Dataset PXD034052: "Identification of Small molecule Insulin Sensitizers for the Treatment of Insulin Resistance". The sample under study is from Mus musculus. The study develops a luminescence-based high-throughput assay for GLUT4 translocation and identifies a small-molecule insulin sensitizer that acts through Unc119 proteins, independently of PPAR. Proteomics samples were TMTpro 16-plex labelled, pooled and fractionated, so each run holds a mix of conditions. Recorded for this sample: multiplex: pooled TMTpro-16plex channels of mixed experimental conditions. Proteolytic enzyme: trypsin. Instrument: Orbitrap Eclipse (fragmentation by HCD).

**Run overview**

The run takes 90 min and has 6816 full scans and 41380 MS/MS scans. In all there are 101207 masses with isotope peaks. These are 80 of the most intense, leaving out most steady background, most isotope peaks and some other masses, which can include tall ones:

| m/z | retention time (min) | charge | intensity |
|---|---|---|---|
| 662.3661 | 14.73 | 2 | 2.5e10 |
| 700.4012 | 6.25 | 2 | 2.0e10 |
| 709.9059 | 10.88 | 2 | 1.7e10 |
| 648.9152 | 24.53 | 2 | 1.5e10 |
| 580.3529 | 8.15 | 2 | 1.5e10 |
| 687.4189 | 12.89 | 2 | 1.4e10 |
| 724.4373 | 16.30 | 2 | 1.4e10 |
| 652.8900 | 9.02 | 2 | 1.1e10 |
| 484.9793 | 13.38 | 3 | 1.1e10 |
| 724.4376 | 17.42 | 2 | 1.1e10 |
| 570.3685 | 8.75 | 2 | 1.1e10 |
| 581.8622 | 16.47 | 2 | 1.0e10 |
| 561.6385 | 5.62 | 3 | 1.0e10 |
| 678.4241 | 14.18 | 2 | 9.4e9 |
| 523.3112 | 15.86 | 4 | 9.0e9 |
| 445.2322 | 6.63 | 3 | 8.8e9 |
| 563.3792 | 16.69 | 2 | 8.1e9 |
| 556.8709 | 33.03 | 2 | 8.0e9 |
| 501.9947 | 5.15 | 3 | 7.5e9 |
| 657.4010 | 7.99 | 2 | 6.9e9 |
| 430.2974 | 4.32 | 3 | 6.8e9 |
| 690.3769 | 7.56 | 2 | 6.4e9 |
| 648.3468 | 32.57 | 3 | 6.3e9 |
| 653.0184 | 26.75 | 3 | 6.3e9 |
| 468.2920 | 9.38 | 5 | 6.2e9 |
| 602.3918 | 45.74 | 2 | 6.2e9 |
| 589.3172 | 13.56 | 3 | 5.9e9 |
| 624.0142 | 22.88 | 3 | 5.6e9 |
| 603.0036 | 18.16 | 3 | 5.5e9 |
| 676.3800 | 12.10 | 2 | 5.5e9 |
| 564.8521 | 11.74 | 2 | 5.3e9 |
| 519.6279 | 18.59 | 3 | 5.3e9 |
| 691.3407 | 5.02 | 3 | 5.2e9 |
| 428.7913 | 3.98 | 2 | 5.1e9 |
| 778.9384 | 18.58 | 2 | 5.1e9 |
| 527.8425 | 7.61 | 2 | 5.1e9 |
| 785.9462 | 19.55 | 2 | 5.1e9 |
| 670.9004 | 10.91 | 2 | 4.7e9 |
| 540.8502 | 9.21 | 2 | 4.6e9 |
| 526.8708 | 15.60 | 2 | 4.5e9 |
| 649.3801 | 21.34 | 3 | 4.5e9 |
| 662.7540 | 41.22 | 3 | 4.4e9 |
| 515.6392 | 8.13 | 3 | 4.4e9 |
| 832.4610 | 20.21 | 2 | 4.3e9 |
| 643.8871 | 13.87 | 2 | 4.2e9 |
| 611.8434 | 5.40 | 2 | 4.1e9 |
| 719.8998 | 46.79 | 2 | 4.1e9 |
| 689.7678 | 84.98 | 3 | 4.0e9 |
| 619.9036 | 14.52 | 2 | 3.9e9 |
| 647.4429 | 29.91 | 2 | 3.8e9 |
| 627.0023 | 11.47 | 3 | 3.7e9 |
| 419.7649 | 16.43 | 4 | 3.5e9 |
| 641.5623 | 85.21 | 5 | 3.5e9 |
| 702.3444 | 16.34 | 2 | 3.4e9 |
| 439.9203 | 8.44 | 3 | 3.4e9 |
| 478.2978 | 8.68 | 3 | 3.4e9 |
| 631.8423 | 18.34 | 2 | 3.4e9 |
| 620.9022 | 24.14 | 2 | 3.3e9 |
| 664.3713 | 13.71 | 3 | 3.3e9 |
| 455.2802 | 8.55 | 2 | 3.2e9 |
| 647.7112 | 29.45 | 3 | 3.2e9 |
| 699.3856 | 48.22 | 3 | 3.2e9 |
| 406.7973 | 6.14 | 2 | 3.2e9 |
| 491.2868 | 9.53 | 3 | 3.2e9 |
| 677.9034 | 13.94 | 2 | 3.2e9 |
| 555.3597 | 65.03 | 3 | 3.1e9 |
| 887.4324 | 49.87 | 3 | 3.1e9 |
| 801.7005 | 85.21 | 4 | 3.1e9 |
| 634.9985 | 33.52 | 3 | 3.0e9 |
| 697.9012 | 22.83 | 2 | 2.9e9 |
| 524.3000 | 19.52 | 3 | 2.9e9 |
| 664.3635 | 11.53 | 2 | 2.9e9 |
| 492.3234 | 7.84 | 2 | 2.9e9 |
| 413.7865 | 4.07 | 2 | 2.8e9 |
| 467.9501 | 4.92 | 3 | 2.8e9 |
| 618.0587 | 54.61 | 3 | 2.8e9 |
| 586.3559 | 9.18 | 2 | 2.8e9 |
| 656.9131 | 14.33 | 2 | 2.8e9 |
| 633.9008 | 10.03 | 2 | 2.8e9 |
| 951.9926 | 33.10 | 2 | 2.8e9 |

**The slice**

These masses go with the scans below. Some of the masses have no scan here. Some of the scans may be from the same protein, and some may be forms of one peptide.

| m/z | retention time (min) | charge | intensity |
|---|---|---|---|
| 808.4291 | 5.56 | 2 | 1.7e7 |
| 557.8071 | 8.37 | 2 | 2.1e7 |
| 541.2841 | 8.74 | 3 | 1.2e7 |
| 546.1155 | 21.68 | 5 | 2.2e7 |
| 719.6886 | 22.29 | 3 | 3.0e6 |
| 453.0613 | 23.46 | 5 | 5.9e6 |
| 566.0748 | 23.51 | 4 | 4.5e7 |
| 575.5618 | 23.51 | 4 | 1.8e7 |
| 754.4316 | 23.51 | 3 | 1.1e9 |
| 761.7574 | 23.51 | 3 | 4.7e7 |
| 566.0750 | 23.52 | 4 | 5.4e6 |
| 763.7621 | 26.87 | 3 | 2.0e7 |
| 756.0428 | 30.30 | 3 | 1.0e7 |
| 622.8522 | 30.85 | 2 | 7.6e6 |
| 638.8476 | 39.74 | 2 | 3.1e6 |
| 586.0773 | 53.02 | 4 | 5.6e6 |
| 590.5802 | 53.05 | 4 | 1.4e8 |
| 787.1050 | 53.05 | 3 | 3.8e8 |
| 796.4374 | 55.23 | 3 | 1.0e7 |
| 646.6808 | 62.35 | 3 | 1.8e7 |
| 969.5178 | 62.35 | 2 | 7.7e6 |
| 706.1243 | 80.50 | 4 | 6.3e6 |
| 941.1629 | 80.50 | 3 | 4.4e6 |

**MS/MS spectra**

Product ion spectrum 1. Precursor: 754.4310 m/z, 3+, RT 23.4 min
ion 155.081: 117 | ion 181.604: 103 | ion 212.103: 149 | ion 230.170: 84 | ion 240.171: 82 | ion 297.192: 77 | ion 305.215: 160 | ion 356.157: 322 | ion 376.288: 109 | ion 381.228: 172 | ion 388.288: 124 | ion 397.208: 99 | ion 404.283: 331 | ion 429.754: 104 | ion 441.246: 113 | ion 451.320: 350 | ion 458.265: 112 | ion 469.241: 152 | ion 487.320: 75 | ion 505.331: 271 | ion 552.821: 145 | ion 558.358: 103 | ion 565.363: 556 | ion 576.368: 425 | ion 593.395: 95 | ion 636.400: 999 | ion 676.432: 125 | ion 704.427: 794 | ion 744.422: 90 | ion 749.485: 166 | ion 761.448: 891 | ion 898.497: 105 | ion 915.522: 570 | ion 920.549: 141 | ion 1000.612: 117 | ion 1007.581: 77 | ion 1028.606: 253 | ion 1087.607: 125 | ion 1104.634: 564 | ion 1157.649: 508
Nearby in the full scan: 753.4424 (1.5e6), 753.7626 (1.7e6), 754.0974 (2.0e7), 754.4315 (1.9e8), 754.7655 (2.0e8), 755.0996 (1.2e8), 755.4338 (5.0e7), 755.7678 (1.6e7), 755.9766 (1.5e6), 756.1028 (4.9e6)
Explained peaks: 155.081 -> internal-GP; 212.103 -> internal-GPG; 305.215 -> intact tag; 356.157 -> internal-PSGN; 376.288 -> a1; 397.208 -> internal-PGLE; 404.283 -> b1; 451.320 -> y1; 469.241 -> internal-PSGNI; 487.320 -> b2-18; 505.331 -> b2; 552.821 -> y8^2; 558.358 -> b3-18; 565.363 -> y2; 576.368 -> b3; 636.400 -> y3; 676.432 -> a4; 704.427 -> b4; 744.422 -> b5-17; 749.485 -> y4; 761.448 -> b5; 898.497 -> b7-17; 915.522 -> b7; 920.549 -> y6; 1000.612 -> a8; 1007.581 -> y7; 1028.606 -> b8; 1087.607 -> y8-17; 1104.634 -> y8; 1157.649 -> b9
Candidate sequences:
#1 (tmtpro)-VTAQGPGLEPSGNIANK(tmtpro) (confidence 99%)

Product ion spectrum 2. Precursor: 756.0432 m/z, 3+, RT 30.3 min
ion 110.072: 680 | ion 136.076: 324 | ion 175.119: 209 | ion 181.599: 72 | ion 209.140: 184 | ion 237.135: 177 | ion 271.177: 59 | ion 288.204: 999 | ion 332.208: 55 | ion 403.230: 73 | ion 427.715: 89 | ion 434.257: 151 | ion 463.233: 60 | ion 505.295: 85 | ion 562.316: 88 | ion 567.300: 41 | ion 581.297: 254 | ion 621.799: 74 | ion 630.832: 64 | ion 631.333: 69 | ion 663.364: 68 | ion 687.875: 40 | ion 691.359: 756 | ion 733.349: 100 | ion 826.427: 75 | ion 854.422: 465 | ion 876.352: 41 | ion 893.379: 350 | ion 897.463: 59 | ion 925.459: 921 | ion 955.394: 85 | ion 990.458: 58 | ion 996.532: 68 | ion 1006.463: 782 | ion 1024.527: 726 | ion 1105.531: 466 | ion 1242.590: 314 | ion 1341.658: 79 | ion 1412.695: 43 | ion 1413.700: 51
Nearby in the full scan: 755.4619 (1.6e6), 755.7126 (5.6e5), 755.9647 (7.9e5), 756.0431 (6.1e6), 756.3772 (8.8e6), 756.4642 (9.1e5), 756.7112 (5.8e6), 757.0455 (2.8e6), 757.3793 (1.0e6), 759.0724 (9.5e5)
Explained peaks: 110.072 -> immonium H; 136.076 -> immonium Y; 175.119 -> y1; 209.140 -> internal-VH-28; 237.135 -> internal-VH; 271.177 -> y2-17; 288.204 -> y2; 403.230 -> y3; 434.257 -> b1; 505.295 -> b2; 562.316 -> b3; 581.297 -> b8^2; 621.799 -> y10^2; 630.832 -> b9^2; 631.333 -> b9^2 M+1; 663.364 -> a4; 691.359 -> b4; 733.349 -> y6; 826.427 -> a5; 854.422 -> b5; 876.352 -> y7-17; 893.379 -> y7; 897.463 -> a6; 925.459 -> b6; 996.532 -> a7; 1006.463 -> y8; 1024.527 -> b7; 1105.531 -> y9; 1242.590 -> y10; 1341.658 -> y11; 1412.695 -> y12; 1413.700 -> y12 M+1
Candidate sequences:
#1 (tmtpro)-EAGEYAVHVLC(cam)NSEDIR (confidence 99%)

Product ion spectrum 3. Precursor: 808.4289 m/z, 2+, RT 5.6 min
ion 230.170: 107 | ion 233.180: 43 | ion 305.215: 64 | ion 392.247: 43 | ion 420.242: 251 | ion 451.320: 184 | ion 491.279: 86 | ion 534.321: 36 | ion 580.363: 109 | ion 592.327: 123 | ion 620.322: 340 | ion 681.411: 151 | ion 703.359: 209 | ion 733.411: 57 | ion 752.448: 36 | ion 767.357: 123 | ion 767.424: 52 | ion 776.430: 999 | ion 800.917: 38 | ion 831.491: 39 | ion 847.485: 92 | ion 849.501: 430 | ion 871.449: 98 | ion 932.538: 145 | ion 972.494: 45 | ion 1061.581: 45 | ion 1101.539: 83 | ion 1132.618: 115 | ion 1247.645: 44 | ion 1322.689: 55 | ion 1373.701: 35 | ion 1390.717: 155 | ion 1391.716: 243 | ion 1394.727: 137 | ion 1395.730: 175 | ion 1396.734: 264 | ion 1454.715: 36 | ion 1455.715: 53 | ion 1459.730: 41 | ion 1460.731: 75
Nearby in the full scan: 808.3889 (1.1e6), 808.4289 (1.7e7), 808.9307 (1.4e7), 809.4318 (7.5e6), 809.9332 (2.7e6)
Explained peaks: 305.215 -> intact tag; 392.247 -> a1; 420.242 -> b1; 451.320 -> y1; 491.279 -> b2; 580.363 -> y2; 592.327 -> a3; 620.322 -> b3; 681.411 -> y3; 703.359 -> b4-64; 752.448 -> y4; 767.357 -> b4; 776.430 -> precursor-64^2; 831.491 -> y5-18; 849.501 -> y5; 871.449 -> b6-64; 932.538 -> y6-64; 972.494 -> b7-64; 1061.581 -> y7-64; 1101.539 -> b8-64; 1132.618 -> y8-64
Candidate sequences:
#1 (tmtpro)-DAEM(ox)PATEK(tmtpro) (confidence 99%)

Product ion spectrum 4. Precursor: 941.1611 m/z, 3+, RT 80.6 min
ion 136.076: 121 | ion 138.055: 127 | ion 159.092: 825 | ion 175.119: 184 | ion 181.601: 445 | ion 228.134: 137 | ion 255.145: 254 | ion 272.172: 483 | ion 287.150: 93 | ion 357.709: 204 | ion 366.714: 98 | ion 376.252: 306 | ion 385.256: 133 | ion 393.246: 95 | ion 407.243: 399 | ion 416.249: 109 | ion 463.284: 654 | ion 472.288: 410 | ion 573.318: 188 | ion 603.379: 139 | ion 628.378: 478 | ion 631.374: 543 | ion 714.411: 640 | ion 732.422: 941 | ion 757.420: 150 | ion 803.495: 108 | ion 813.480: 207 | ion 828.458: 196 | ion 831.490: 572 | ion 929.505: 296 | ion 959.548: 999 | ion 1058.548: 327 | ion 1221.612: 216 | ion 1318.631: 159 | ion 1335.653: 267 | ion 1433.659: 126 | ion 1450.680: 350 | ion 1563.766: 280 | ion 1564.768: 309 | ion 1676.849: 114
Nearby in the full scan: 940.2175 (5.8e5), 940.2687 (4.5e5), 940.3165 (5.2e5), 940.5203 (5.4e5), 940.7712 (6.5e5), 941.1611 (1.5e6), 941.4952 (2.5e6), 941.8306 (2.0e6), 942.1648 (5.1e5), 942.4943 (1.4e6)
Explained peaks: 136.076 -> immonium Y; 159.092 -> immonium W; 175.119 -> y1; 228.134 -> y4-17^2; 255.145 -> y2-17; 272.172 -> y2; 376.252 -> b1; 385.256 -> y3; 463.284 -> b2; 472.288 -> y4; 603.379 -> a4; 628.378 -> y6; 631.374 -> b4; 714.411 -> b5-18; 732.422 -> b5; 757.420 -> y7; 803.495 -> a6; 813.480 -> b6-18; 828.458 -> y8; 831.490 -> b6; 929.505 -> y9; 959.548 -> b7; 1058.548 -> y10; 1221.612 -> y11; 1318.631 -> y12-17; 1335.653 -> y12; 1433.659 -> y13-17; 1450.680 -> y13; 1563.766 -> y14; 1564.768 -> y14 M+1; 1676.849 -> y15
Candidate sequences:
#1 (tmtpro)-ASPATVQWLLDNYETAEGVSLPR (confidence 99%)

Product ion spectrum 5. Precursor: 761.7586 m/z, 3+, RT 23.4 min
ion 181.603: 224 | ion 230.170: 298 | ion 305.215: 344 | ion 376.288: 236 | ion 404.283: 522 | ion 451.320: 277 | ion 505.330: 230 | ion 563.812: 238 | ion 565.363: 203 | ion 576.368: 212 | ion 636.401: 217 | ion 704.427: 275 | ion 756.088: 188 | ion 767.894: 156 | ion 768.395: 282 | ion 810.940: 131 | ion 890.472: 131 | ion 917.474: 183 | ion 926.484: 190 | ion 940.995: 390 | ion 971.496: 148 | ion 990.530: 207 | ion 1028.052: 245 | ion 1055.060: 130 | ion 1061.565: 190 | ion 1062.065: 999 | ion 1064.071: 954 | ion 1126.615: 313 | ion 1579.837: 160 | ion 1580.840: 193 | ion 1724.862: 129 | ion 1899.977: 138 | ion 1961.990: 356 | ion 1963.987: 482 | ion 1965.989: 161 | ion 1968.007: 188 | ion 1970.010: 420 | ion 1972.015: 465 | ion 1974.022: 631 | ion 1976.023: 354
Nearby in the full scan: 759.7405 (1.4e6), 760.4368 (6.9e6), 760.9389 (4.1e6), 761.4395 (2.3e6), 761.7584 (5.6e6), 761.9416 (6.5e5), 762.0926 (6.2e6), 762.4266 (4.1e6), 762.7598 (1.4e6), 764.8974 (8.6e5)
Explained peaks: none
Candidate sequences: no peptide assigned

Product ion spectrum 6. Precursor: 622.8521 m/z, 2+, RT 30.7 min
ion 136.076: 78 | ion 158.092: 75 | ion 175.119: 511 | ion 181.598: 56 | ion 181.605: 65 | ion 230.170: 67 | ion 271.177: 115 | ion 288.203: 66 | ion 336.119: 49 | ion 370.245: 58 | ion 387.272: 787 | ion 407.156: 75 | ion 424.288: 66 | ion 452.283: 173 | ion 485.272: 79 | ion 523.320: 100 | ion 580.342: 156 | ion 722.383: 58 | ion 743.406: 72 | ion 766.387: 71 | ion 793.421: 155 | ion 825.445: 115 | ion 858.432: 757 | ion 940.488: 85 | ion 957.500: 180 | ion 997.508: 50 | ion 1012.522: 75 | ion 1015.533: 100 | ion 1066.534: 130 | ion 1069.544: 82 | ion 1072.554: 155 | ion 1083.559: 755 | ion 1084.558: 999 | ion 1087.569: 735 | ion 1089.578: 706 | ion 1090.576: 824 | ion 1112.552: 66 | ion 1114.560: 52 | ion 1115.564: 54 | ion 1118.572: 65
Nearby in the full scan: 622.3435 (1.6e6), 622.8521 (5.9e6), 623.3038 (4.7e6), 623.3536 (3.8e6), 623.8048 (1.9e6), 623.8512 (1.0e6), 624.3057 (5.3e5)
Explained peaks: 136.076 -> immonium Y; 158.092 -> y1-17; 175.119 -> y1; 271.177 -> y2-17; 288.203 -> y2; 336.119 -> internal-GYD; 370.245 -> y3-17; 387.272 -> y3; 407.156 -> internal-AGYD; 424.288 -> a1; 452.283 -> b1; 485.272 -> y4-17; 523.320 -> b2; 580.342 -> b3; 722.383 -> y6; 743.406 -> b4; 793.421 -> y7; 858.432 -> b5; 957.500 -> b6
Candidate sequences:
#1 (tmtpro)-FAGYDVLR (confidence 99%)

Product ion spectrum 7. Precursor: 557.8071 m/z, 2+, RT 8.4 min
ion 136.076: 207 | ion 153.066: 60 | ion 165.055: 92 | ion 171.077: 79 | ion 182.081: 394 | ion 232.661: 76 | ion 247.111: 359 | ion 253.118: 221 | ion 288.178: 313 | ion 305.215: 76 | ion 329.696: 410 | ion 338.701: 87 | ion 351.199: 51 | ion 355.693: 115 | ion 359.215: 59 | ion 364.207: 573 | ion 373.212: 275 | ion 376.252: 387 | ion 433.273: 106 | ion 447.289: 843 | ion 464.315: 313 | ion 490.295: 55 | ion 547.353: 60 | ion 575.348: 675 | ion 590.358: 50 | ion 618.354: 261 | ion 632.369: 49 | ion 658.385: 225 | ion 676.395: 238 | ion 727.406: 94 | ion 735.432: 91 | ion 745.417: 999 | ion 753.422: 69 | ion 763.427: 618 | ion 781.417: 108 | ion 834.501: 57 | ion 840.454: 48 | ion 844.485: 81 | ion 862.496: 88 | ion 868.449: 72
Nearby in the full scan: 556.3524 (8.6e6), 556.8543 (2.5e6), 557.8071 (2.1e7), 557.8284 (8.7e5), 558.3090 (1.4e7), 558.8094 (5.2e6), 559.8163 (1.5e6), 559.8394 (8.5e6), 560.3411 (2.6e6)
Explained peaks: 136.076 -> immonium Y; 182.081 -> y1; 253.118 -> y2; 305.215 -> intact tag; 376.252 -> b1; 447.289 -> b2; 547.353 -> a3; 575.348 -> b3; 658.385 -> b4-18; 676.395 -> b4; 735.432 -> a5; 745.417 -> b5-18; 763.427 -> b5; 834.501 -> a6; 844.485 -> b6-18; 862.496 -> b6
Candidate sequences:
#1 (tmtpro)-AAQTSVAY (confidence 99%)

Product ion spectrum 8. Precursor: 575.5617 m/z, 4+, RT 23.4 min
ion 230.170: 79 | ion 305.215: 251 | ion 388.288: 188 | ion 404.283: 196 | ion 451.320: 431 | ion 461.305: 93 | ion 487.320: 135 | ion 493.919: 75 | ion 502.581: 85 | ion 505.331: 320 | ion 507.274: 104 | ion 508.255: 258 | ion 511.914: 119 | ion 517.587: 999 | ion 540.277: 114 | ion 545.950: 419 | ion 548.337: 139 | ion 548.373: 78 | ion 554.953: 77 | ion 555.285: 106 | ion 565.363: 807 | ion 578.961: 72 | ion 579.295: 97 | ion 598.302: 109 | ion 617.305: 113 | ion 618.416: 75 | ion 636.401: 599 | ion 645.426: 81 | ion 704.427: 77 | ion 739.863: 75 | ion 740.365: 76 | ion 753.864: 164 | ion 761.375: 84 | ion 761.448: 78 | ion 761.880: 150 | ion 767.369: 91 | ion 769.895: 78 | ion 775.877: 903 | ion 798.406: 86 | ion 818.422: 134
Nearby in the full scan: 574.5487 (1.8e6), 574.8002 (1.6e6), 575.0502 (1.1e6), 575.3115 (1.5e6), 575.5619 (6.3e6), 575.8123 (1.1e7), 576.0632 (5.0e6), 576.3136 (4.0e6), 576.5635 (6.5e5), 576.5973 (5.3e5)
Explained peaks: 305.215 -> intact tag; 404.283 -> b1; 451.320 -> y1; 487.320 -> b2-18; 505.331 -> b2; 540.277 -> internal-PSGNIA; 548.337 -> y2-17; 548.373 -> a3; 565.363 -> y2; 636.401 -> y3; 704.427 -> b4; 761.375 -> y12-17^2; 761.448 -> b5; 761.880 -> y12-17^2 M+1; 769.895 -> y12^2; 798.406 -> y13^2
Candidate sequences:
#1 (tmtpro)-VTAQGPGLEPSGNIANK(tmtpro) with a calcium ion in place of two protons (+37.947 Da) (unlocalised) (confidence 40%)

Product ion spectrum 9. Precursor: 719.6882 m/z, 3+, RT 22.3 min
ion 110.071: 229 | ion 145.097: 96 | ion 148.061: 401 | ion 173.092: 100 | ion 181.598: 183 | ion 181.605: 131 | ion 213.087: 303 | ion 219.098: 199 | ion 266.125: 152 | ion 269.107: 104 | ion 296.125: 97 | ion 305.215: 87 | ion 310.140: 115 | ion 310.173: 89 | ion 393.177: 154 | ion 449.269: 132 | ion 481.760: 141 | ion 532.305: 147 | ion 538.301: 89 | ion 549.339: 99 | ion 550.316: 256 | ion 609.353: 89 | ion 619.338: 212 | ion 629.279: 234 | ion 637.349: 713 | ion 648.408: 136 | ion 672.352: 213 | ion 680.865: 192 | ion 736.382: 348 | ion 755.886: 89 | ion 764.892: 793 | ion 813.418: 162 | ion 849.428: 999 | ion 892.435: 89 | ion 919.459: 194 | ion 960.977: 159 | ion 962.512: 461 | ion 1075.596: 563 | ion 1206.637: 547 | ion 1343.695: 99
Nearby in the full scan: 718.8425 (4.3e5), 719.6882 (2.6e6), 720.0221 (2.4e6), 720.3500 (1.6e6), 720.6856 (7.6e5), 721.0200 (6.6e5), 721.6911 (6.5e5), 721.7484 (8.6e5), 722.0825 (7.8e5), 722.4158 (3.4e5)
Explained peaks: 110.071 -> immonium H; 145.097 -> internal-TA-28; 148.061 -> y1; 173.092 -> internal-TA; 213.087 -> internal-PD; 219.098 -> y2; 266.125 -> internal-HQ; 269.107 -> internal-MH; 305.215 -> intact tag; 310.140 -> internal-PPD; 449.269 -> b2; 532.305 -> b3-18; 550.316 -> b3; 609.353 -> a4; 619.338 -> b4-18; 629.279 -> y6; 637.349 -> b4; 672.352 -> b10^2; 736.382 -> b11^2; 755.886 -> b12-18^2; 764.892 -> b12^2; 813.418 -> b13^2; 849.428 -> b6; 919.459 -> b15^2; 960.977 -> b16-18^2; 962.512 -> b7; 1075.596 -> b8; 1206.637 -> b9; 1343.695 -> b10
Candidate sequences:
#1 (tmtpro)-GSTSPDLLMHQGPPDTAE (confidence 99%)

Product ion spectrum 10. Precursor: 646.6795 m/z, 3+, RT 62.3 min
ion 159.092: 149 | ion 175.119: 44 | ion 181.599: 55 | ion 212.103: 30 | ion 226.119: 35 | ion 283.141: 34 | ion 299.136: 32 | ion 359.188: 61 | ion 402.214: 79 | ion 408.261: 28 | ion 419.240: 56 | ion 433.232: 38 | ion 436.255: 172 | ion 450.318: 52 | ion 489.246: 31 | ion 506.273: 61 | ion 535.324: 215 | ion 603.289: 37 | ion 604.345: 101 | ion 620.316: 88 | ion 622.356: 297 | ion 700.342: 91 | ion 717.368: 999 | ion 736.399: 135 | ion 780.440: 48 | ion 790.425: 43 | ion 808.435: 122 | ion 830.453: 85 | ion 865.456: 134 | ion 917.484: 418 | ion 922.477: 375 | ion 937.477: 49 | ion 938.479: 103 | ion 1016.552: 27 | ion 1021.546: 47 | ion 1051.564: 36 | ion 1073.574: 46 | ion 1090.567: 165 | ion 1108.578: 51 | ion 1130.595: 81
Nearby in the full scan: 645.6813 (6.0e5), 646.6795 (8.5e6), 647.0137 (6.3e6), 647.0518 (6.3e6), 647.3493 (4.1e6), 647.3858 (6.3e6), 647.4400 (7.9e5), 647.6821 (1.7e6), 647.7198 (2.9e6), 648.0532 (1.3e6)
Explained peaks: 159.092 -> immonium W; 175.119 -> y1; 212.103 -> internal-PN; 299.136 -> internal-PNS; 359.188 -> y6^2; 402.214 -> y3-17; 408.261 -> a1; 419.240 -> y3; 436.255 -> b1; 489.246 -> y4-17; 506.273 -> y4; 535.324 -> b2; 603.289 -> y5-17; 604.345 -> b3-18; 620.316 -> y5; 622.356 -> b3; 700.342 -> y6-17; 717.368 -> y6; 780.440 -> a4; 790.425 -> b4-18; 808.435 -> b4; 830.453 -> y7; 865.456 -> b5; 917.484 -> y8; 922.477 -> b6; 1016.552 -> y9; 1021.546 -> b7; 1073.574 -> y10; 1090.567 -> b8-18; 1108.578 -> b8; 1130.595 -> y11
Candidate sequences:
#1 (tmtpro)-MVSWGGVSIPNSPFR (confidence 99%)

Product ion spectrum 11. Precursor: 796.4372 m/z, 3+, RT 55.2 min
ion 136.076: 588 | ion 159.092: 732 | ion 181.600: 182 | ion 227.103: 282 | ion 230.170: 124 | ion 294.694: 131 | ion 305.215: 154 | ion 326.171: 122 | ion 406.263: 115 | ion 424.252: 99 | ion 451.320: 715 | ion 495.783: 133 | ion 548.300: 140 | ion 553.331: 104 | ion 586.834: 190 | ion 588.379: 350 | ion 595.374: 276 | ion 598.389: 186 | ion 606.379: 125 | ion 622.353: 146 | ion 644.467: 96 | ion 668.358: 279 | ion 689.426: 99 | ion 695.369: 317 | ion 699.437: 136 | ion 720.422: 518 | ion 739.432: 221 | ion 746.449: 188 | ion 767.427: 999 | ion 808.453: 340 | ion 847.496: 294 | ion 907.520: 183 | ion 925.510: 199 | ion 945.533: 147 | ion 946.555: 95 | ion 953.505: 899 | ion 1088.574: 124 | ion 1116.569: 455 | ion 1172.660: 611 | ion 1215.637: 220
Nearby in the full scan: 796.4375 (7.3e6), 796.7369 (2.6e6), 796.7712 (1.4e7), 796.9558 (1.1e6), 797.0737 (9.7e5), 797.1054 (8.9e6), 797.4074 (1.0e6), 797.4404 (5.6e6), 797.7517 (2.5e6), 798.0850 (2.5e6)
Explained peaks: 136.076 -> immonium Y; 159.092 -> immonium W; 227.103 -> internal-PE; 294.694 -> y2^2; 305.215 -> intact tag; 326.171 -> internal-VPE; 406.263 -> b1; 424.252 -> y5^2; 451.320 -> y1; 553.331 -> b2; 586.834 -> y8^2; 588.379 -> y2; 668.358 -> b3; 689.426 -> y3; 739.432 -> a4; 746.449 -> y4; 767.427 -> b4; 847.496 -> y5; 925.510 -> a5; 953.505 -> b5; 1088.574 -> a6; 1116.569 -> b6; 1172.660 -> y8; 1215.637 -> b7
Candidate sequences:
#1 (tmtpro)-TFS(fo)VWYVPEVTGTHK(tmtpro) (confidence 90%)

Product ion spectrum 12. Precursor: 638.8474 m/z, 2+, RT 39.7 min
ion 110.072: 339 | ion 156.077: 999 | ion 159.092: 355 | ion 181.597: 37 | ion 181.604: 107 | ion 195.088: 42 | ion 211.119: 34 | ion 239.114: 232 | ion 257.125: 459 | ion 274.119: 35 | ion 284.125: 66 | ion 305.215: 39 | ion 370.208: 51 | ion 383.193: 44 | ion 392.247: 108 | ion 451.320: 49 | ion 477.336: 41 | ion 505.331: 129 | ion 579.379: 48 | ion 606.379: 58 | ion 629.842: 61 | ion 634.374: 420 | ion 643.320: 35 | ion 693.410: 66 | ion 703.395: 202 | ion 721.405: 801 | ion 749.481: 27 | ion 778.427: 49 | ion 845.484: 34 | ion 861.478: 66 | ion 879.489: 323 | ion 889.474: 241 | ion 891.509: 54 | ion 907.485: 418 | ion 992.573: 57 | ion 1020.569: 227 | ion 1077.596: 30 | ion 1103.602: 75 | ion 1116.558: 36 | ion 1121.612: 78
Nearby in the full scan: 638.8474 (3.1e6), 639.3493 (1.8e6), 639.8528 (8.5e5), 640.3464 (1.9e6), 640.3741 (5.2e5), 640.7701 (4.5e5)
Explained peaks: 110.072 -> immonium H; 156.077 -> y1; 159.092 -> immonium W; 239.114 -> y2-18; 257.125 -> y2; 274.119 -> internal-SW; 305.215 -> intact tag; 370.208 -> y3; 392.247 -> b1; 477.336 -> a2; 505.331 -> b2; 606.379 -> a3; 629.842 -> precursor-18^2; 634.374 -> b3; 643.320 -> y5; 693.410 -> a4; 703.395 -> b4-18; 721.405 -> b4; 879.489 -> a5; 889.474 -> b5-18; 907.485 -> b5; 992.573 -> a6; 1020.569 -> b6; 1103.602 -> b7-18; 1121.612 -> b7
Candidate sequences:
#1 (tmtpro)-SLESWLTH (confidence 99%)

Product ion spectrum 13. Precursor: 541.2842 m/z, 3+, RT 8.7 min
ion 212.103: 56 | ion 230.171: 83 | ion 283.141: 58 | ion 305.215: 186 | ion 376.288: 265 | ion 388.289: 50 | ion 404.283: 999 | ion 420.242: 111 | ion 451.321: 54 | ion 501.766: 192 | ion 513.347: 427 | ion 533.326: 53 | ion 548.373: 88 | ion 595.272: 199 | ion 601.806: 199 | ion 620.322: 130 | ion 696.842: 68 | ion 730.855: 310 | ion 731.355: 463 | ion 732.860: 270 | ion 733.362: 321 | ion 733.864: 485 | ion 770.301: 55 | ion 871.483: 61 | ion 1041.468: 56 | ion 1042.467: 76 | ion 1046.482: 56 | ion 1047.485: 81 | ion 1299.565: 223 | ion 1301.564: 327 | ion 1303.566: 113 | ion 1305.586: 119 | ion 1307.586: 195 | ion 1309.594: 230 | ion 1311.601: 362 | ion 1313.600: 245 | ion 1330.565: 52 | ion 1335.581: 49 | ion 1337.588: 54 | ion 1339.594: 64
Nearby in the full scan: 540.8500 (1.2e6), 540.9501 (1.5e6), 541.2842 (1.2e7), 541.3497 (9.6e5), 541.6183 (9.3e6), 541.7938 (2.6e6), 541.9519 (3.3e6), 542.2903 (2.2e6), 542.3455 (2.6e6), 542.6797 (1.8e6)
Explained peaks: 305.215 -> intact tag; 420.242 -> b1; 451.321 -> y1; 501.766 -> y6^2; 601.806 -> y8^2; 620.322 -> b3; 871.483 -> y5
Candidate sequences:
#1 (tmtpro)-DAEMPATEK(tmtpro), carrying a sodium ion in place of a proton (+21.982 Da) at an undetermined site (confidence 30%)

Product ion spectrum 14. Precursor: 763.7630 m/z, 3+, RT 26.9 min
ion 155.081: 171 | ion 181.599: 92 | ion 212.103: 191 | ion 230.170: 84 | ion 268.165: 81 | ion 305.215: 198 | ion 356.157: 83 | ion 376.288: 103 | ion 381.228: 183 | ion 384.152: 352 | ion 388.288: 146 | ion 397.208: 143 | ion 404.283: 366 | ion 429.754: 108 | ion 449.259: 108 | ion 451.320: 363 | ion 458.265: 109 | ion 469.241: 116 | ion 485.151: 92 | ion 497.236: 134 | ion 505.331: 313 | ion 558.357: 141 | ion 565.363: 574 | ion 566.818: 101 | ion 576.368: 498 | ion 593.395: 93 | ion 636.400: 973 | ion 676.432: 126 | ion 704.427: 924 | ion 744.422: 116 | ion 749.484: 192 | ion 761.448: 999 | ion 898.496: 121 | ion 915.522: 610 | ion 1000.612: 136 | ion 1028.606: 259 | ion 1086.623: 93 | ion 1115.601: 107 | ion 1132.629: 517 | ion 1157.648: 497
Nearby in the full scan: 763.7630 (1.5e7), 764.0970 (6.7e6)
Against scan 1, the neutral mass is about 28.00 Da heavier. The peaks in common include scan 1's b5, b7, b8, b9, y1, y2, y3 and y4. Shifted by that mass, divided by the ion's charge: that scan's y8 to 1132.629, y8^2 to 566.818.
Explained peaks: 155.081 -> internal-GP; 212.103 -> internal-GPG; 268.165 -> internal-PGL; 305.215 -> intact tag; 376.288 -> a1; 384.152 -> internal-PS(fo)GN; 397.208 -> internal-PGLE; 404.283 -> b1; 451.320 -> y1; 497.236 -> internal-PS(fo)GNI; 505.331 -> b2; 558.357 -> b3-18; 565.363 -> y2; 566.818 -> y8^2; 576.368 -> b3; 636.400 -> y3; 676.432 -> a4; 704.427 -> b4; 744.422 -> b5-17; 749.484 -> y4; 761.448 -> b5; 898.496 -> b7-17; 915.522 -> b7; 1000.612 -> a8; 1028.606 -> b8; 1115.601 -> y8-17; 1132.629 -> y8; 1157.648 -> b9
Candidate sequences:
#1 (tmtpro)-VTAQGPGLEPS(fo)GNIANK(tmtpro) (confidence 85%)

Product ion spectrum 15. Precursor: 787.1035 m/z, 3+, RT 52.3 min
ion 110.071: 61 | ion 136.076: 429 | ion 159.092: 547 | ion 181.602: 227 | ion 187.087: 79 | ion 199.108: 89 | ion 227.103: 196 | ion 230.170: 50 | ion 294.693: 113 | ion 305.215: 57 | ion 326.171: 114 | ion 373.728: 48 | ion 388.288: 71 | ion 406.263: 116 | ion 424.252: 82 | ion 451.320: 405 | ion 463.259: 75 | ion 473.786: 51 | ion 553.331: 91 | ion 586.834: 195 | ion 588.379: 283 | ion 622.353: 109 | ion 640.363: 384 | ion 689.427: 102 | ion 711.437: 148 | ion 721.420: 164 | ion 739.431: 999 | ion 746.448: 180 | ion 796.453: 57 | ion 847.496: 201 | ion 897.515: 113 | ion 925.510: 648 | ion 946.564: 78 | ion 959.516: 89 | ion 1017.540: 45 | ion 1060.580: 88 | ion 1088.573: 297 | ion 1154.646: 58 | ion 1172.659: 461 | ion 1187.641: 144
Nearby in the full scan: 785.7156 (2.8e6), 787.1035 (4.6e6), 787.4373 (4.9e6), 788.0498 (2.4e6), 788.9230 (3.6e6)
Against scan 11, the neutral mass is about 28.00 Da lighter. Recurring here: that scan's y2, y2^2, y3, y4, y5, y5^2, y8 and y8^2. Moved by the same mass: scan 11's b3 to 640.363, b4 to 739.431, b5 to 925.510, b6 to 1088.573, b7 to 1187.641.
Explained peaks: 110.071 -> immonium H; 136.076 -> immonium Y; 159.092 -> immonium W; 199.108 -> internal-PE-28; 227.103 -> internal-PE; 294.693 -> y2^2; 305.215 -> intact tag; 326.171 -> internal-VPE; 373.728 -> y4^2; 406.263 -> b1; 424.252 -> y5^2; 451.320 -> y1; 473.786 -> y6^2; 553.331 -> b2; 586.834 -> y8^2; 588.379 -> y2; 622.353 -> b3-18; 640.363 -> b3; 689.427 -> y3; 711.437 -> a4; 721.420 -> b4-18; 739.431 -> b4; 746.448 -> y4; 847.496 -> y5; 897.515 -> a5; 925.510 -> b5; 946.564 -> y6; 1060.580 -> a6; 1088.573 -> b6; 1154.646 -> y8-18; 1172.659 -> y8; 1187.641 -> b7
Candidate sequences:
#1 (tmtpro)-TFSVWYVPEVTGTHK(tmtpro) (confidence 99%)

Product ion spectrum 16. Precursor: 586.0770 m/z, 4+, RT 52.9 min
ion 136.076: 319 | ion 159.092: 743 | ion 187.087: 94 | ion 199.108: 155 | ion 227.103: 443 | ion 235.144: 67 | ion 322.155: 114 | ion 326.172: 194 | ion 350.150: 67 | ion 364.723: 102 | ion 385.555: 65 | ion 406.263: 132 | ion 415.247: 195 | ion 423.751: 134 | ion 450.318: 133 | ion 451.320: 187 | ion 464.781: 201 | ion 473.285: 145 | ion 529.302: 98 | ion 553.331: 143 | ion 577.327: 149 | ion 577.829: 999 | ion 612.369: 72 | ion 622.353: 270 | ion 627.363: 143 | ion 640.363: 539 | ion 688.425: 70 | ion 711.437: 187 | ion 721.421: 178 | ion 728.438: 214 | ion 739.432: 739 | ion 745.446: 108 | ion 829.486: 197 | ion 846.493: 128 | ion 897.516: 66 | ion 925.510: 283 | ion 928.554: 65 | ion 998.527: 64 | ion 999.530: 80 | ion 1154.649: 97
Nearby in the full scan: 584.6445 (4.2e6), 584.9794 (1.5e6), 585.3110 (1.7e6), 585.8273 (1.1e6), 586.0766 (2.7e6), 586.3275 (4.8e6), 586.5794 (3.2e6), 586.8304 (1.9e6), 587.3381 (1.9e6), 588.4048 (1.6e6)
Compared with scan 15, this peptide measures about 18.01 Da lighter. Shared peaks include scan 15's b1, b2, b3, b4, b5 and y1. Moved by the same mass, divided by the ion's charge: that scan's y4 to 728.438, y4^2 to 364.723, y5 to 829.486, y5^2 to 415.247, y6 to 928.554.
Explained peaks: 136.076 -> immonium Y; 159.092 -> immonium W; 199.108 -> internal-PE-28; 227.103 -> internal-PE; 322.155 -> internal-WY-28; 326.172 -> internal-VPE; 350.150 -> internal-WY; 364.723 -> y4^2; 385.555 -> y8^3; 406.263 -> b1; 415.247 -> y5^2; 451.320 -> y1; 464.781 -> y6^2; 529.302 -> y7^2; 553.331 -> b2; 577.829 -> y8^2; 612.369 -> a3; 622.353 -> b3-18; 627.363 -> y9^2; 640.363 -> b3; 711.437 -> a4; 721.421 -> b4-18; 728.438 -> y4; 739.432 -> b4; 829.486 -> y5; 897.516 -> a5; 925.510 -> b5; 928.554 -> y6; 1154.649 -> y8
Candidate sequences:
#1 (tmtpro)-TFSVWYVPEVTGT(-h2o)HK(tmtpro) (confidence 85%)

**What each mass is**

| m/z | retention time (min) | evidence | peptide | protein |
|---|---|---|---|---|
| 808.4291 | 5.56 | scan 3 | (tmtpro)-DAEM(ox)PATEK(tmtpro) | Flna |
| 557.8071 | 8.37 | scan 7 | (tmtpro)-AAQTSVAY | Rars1 |
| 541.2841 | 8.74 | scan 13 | (tmtpro)-DAEMPATEK(tmtpro) and a sodium ion in place of a proton (+21.982 Da), position not fixed by the fragments (only a guess) | Flna, if the peptide is right |
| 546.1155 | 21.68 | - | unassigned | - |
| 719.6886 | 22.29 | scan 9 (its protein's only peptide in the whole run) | (tmtpro)-GSTSPDLLMHQGPPDTAE | Kgd4 (rests on one peptide) |
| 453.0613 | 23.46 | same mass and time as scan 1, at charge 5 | (tmtpro)-VTAQGPGLEPSGNIANK(tmtpro) | Flna |
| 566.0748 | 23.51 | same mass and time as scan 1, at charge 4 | (tmtpro)-VTAQGPGLEPSGNIANK(tmtpro) | Flna |
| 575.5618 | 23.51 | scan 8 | (tmtpro)-VTAQGPGLEPSGNIANK(tmtpro) plus a calcium ion in place of two protons (+37.947 Da), site not determined (only a guess) | Flna, if the peptide is right |
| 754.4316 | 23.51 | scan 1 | (tmtpro)-VTAQGPGLEPSGNIANK(tmtpro) | Flna |
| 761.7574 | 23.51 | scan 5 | unassigned | - |
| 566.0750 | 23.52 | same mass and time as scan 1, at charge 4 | (tmtpro)-VTAQGPGLEPSGNIANK(tmtpro) | Flna |
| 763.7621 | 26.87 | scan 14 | (tmtpro)-VTAQGPGLEPS(fo)GNIANK(tmtpro) | Flna |
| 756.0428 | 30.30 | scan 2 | (tmtpro)-EAGEYAVHVLC(cam)NSEDIR | Flna |
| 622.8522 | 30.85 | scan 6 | (tmtpro)-FAGYDVLR | Rars1 |
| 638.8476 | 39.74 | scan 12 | (tmtpro)-SLESWLTH | Rfx1 |
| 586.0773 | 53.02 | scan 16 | (tmtpro)-TFSVWYVPEVTGT(-h2o)HK(tmtpro) | Flna |
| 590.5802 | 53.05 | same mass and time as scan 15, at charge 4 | (tmtpro)-TFSVWYVPEVTGTHK(tmtpro) | Flna |
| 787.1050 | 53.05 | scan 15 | (tmtpro)-TFSVWYVPEVTGTHK(tmtpro) | Flna |
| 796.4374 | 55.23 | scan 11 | (tmtpro)-TFS(fo)VWYVPEVTGTHK(tmtpro) | Flna |
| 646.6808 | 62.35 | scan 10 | (tmtpro)-MVSWGGVSIPNSPFR | Flna |
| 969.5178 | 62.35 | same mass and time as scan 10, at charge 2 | (tmtpro)-MVSWGGVSIPNSPFR | Flna |
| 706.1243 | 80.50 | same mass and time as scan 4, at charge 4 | (tmtpro)-ASPATVQWLLDNYETAEGVSLPR | Rfx1 |
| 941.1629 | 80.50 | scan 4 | (tmtpro)-ASPATVQWLLDNYETAEGVSLPR | Rfx1 |

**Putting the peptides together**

- Scans 1, 2, 3, 10, 11, 14, 15 and 16: 5 peptides of Filamin-A (Flna, Q8BTM8). These scans cover residues 25-33, 341-355, 384-400, 639-655 and 746-760 of its 2647 residues. Scans 8 and 13 may belong here too.
- Scans 4 and 12: 2 peptides of MHC class II regulatory factor RFX1 (Rfx1, P48377). These scans cover residues 419-441 and 701-708 of its 963 residues.
- Scans 6 and 7: 2 peptides of Arginine--tRNA ligase, cytoplasmic (Rars1, Q9D0I9). These scans cover residues 227-234 and 493-500 of its 660 residues.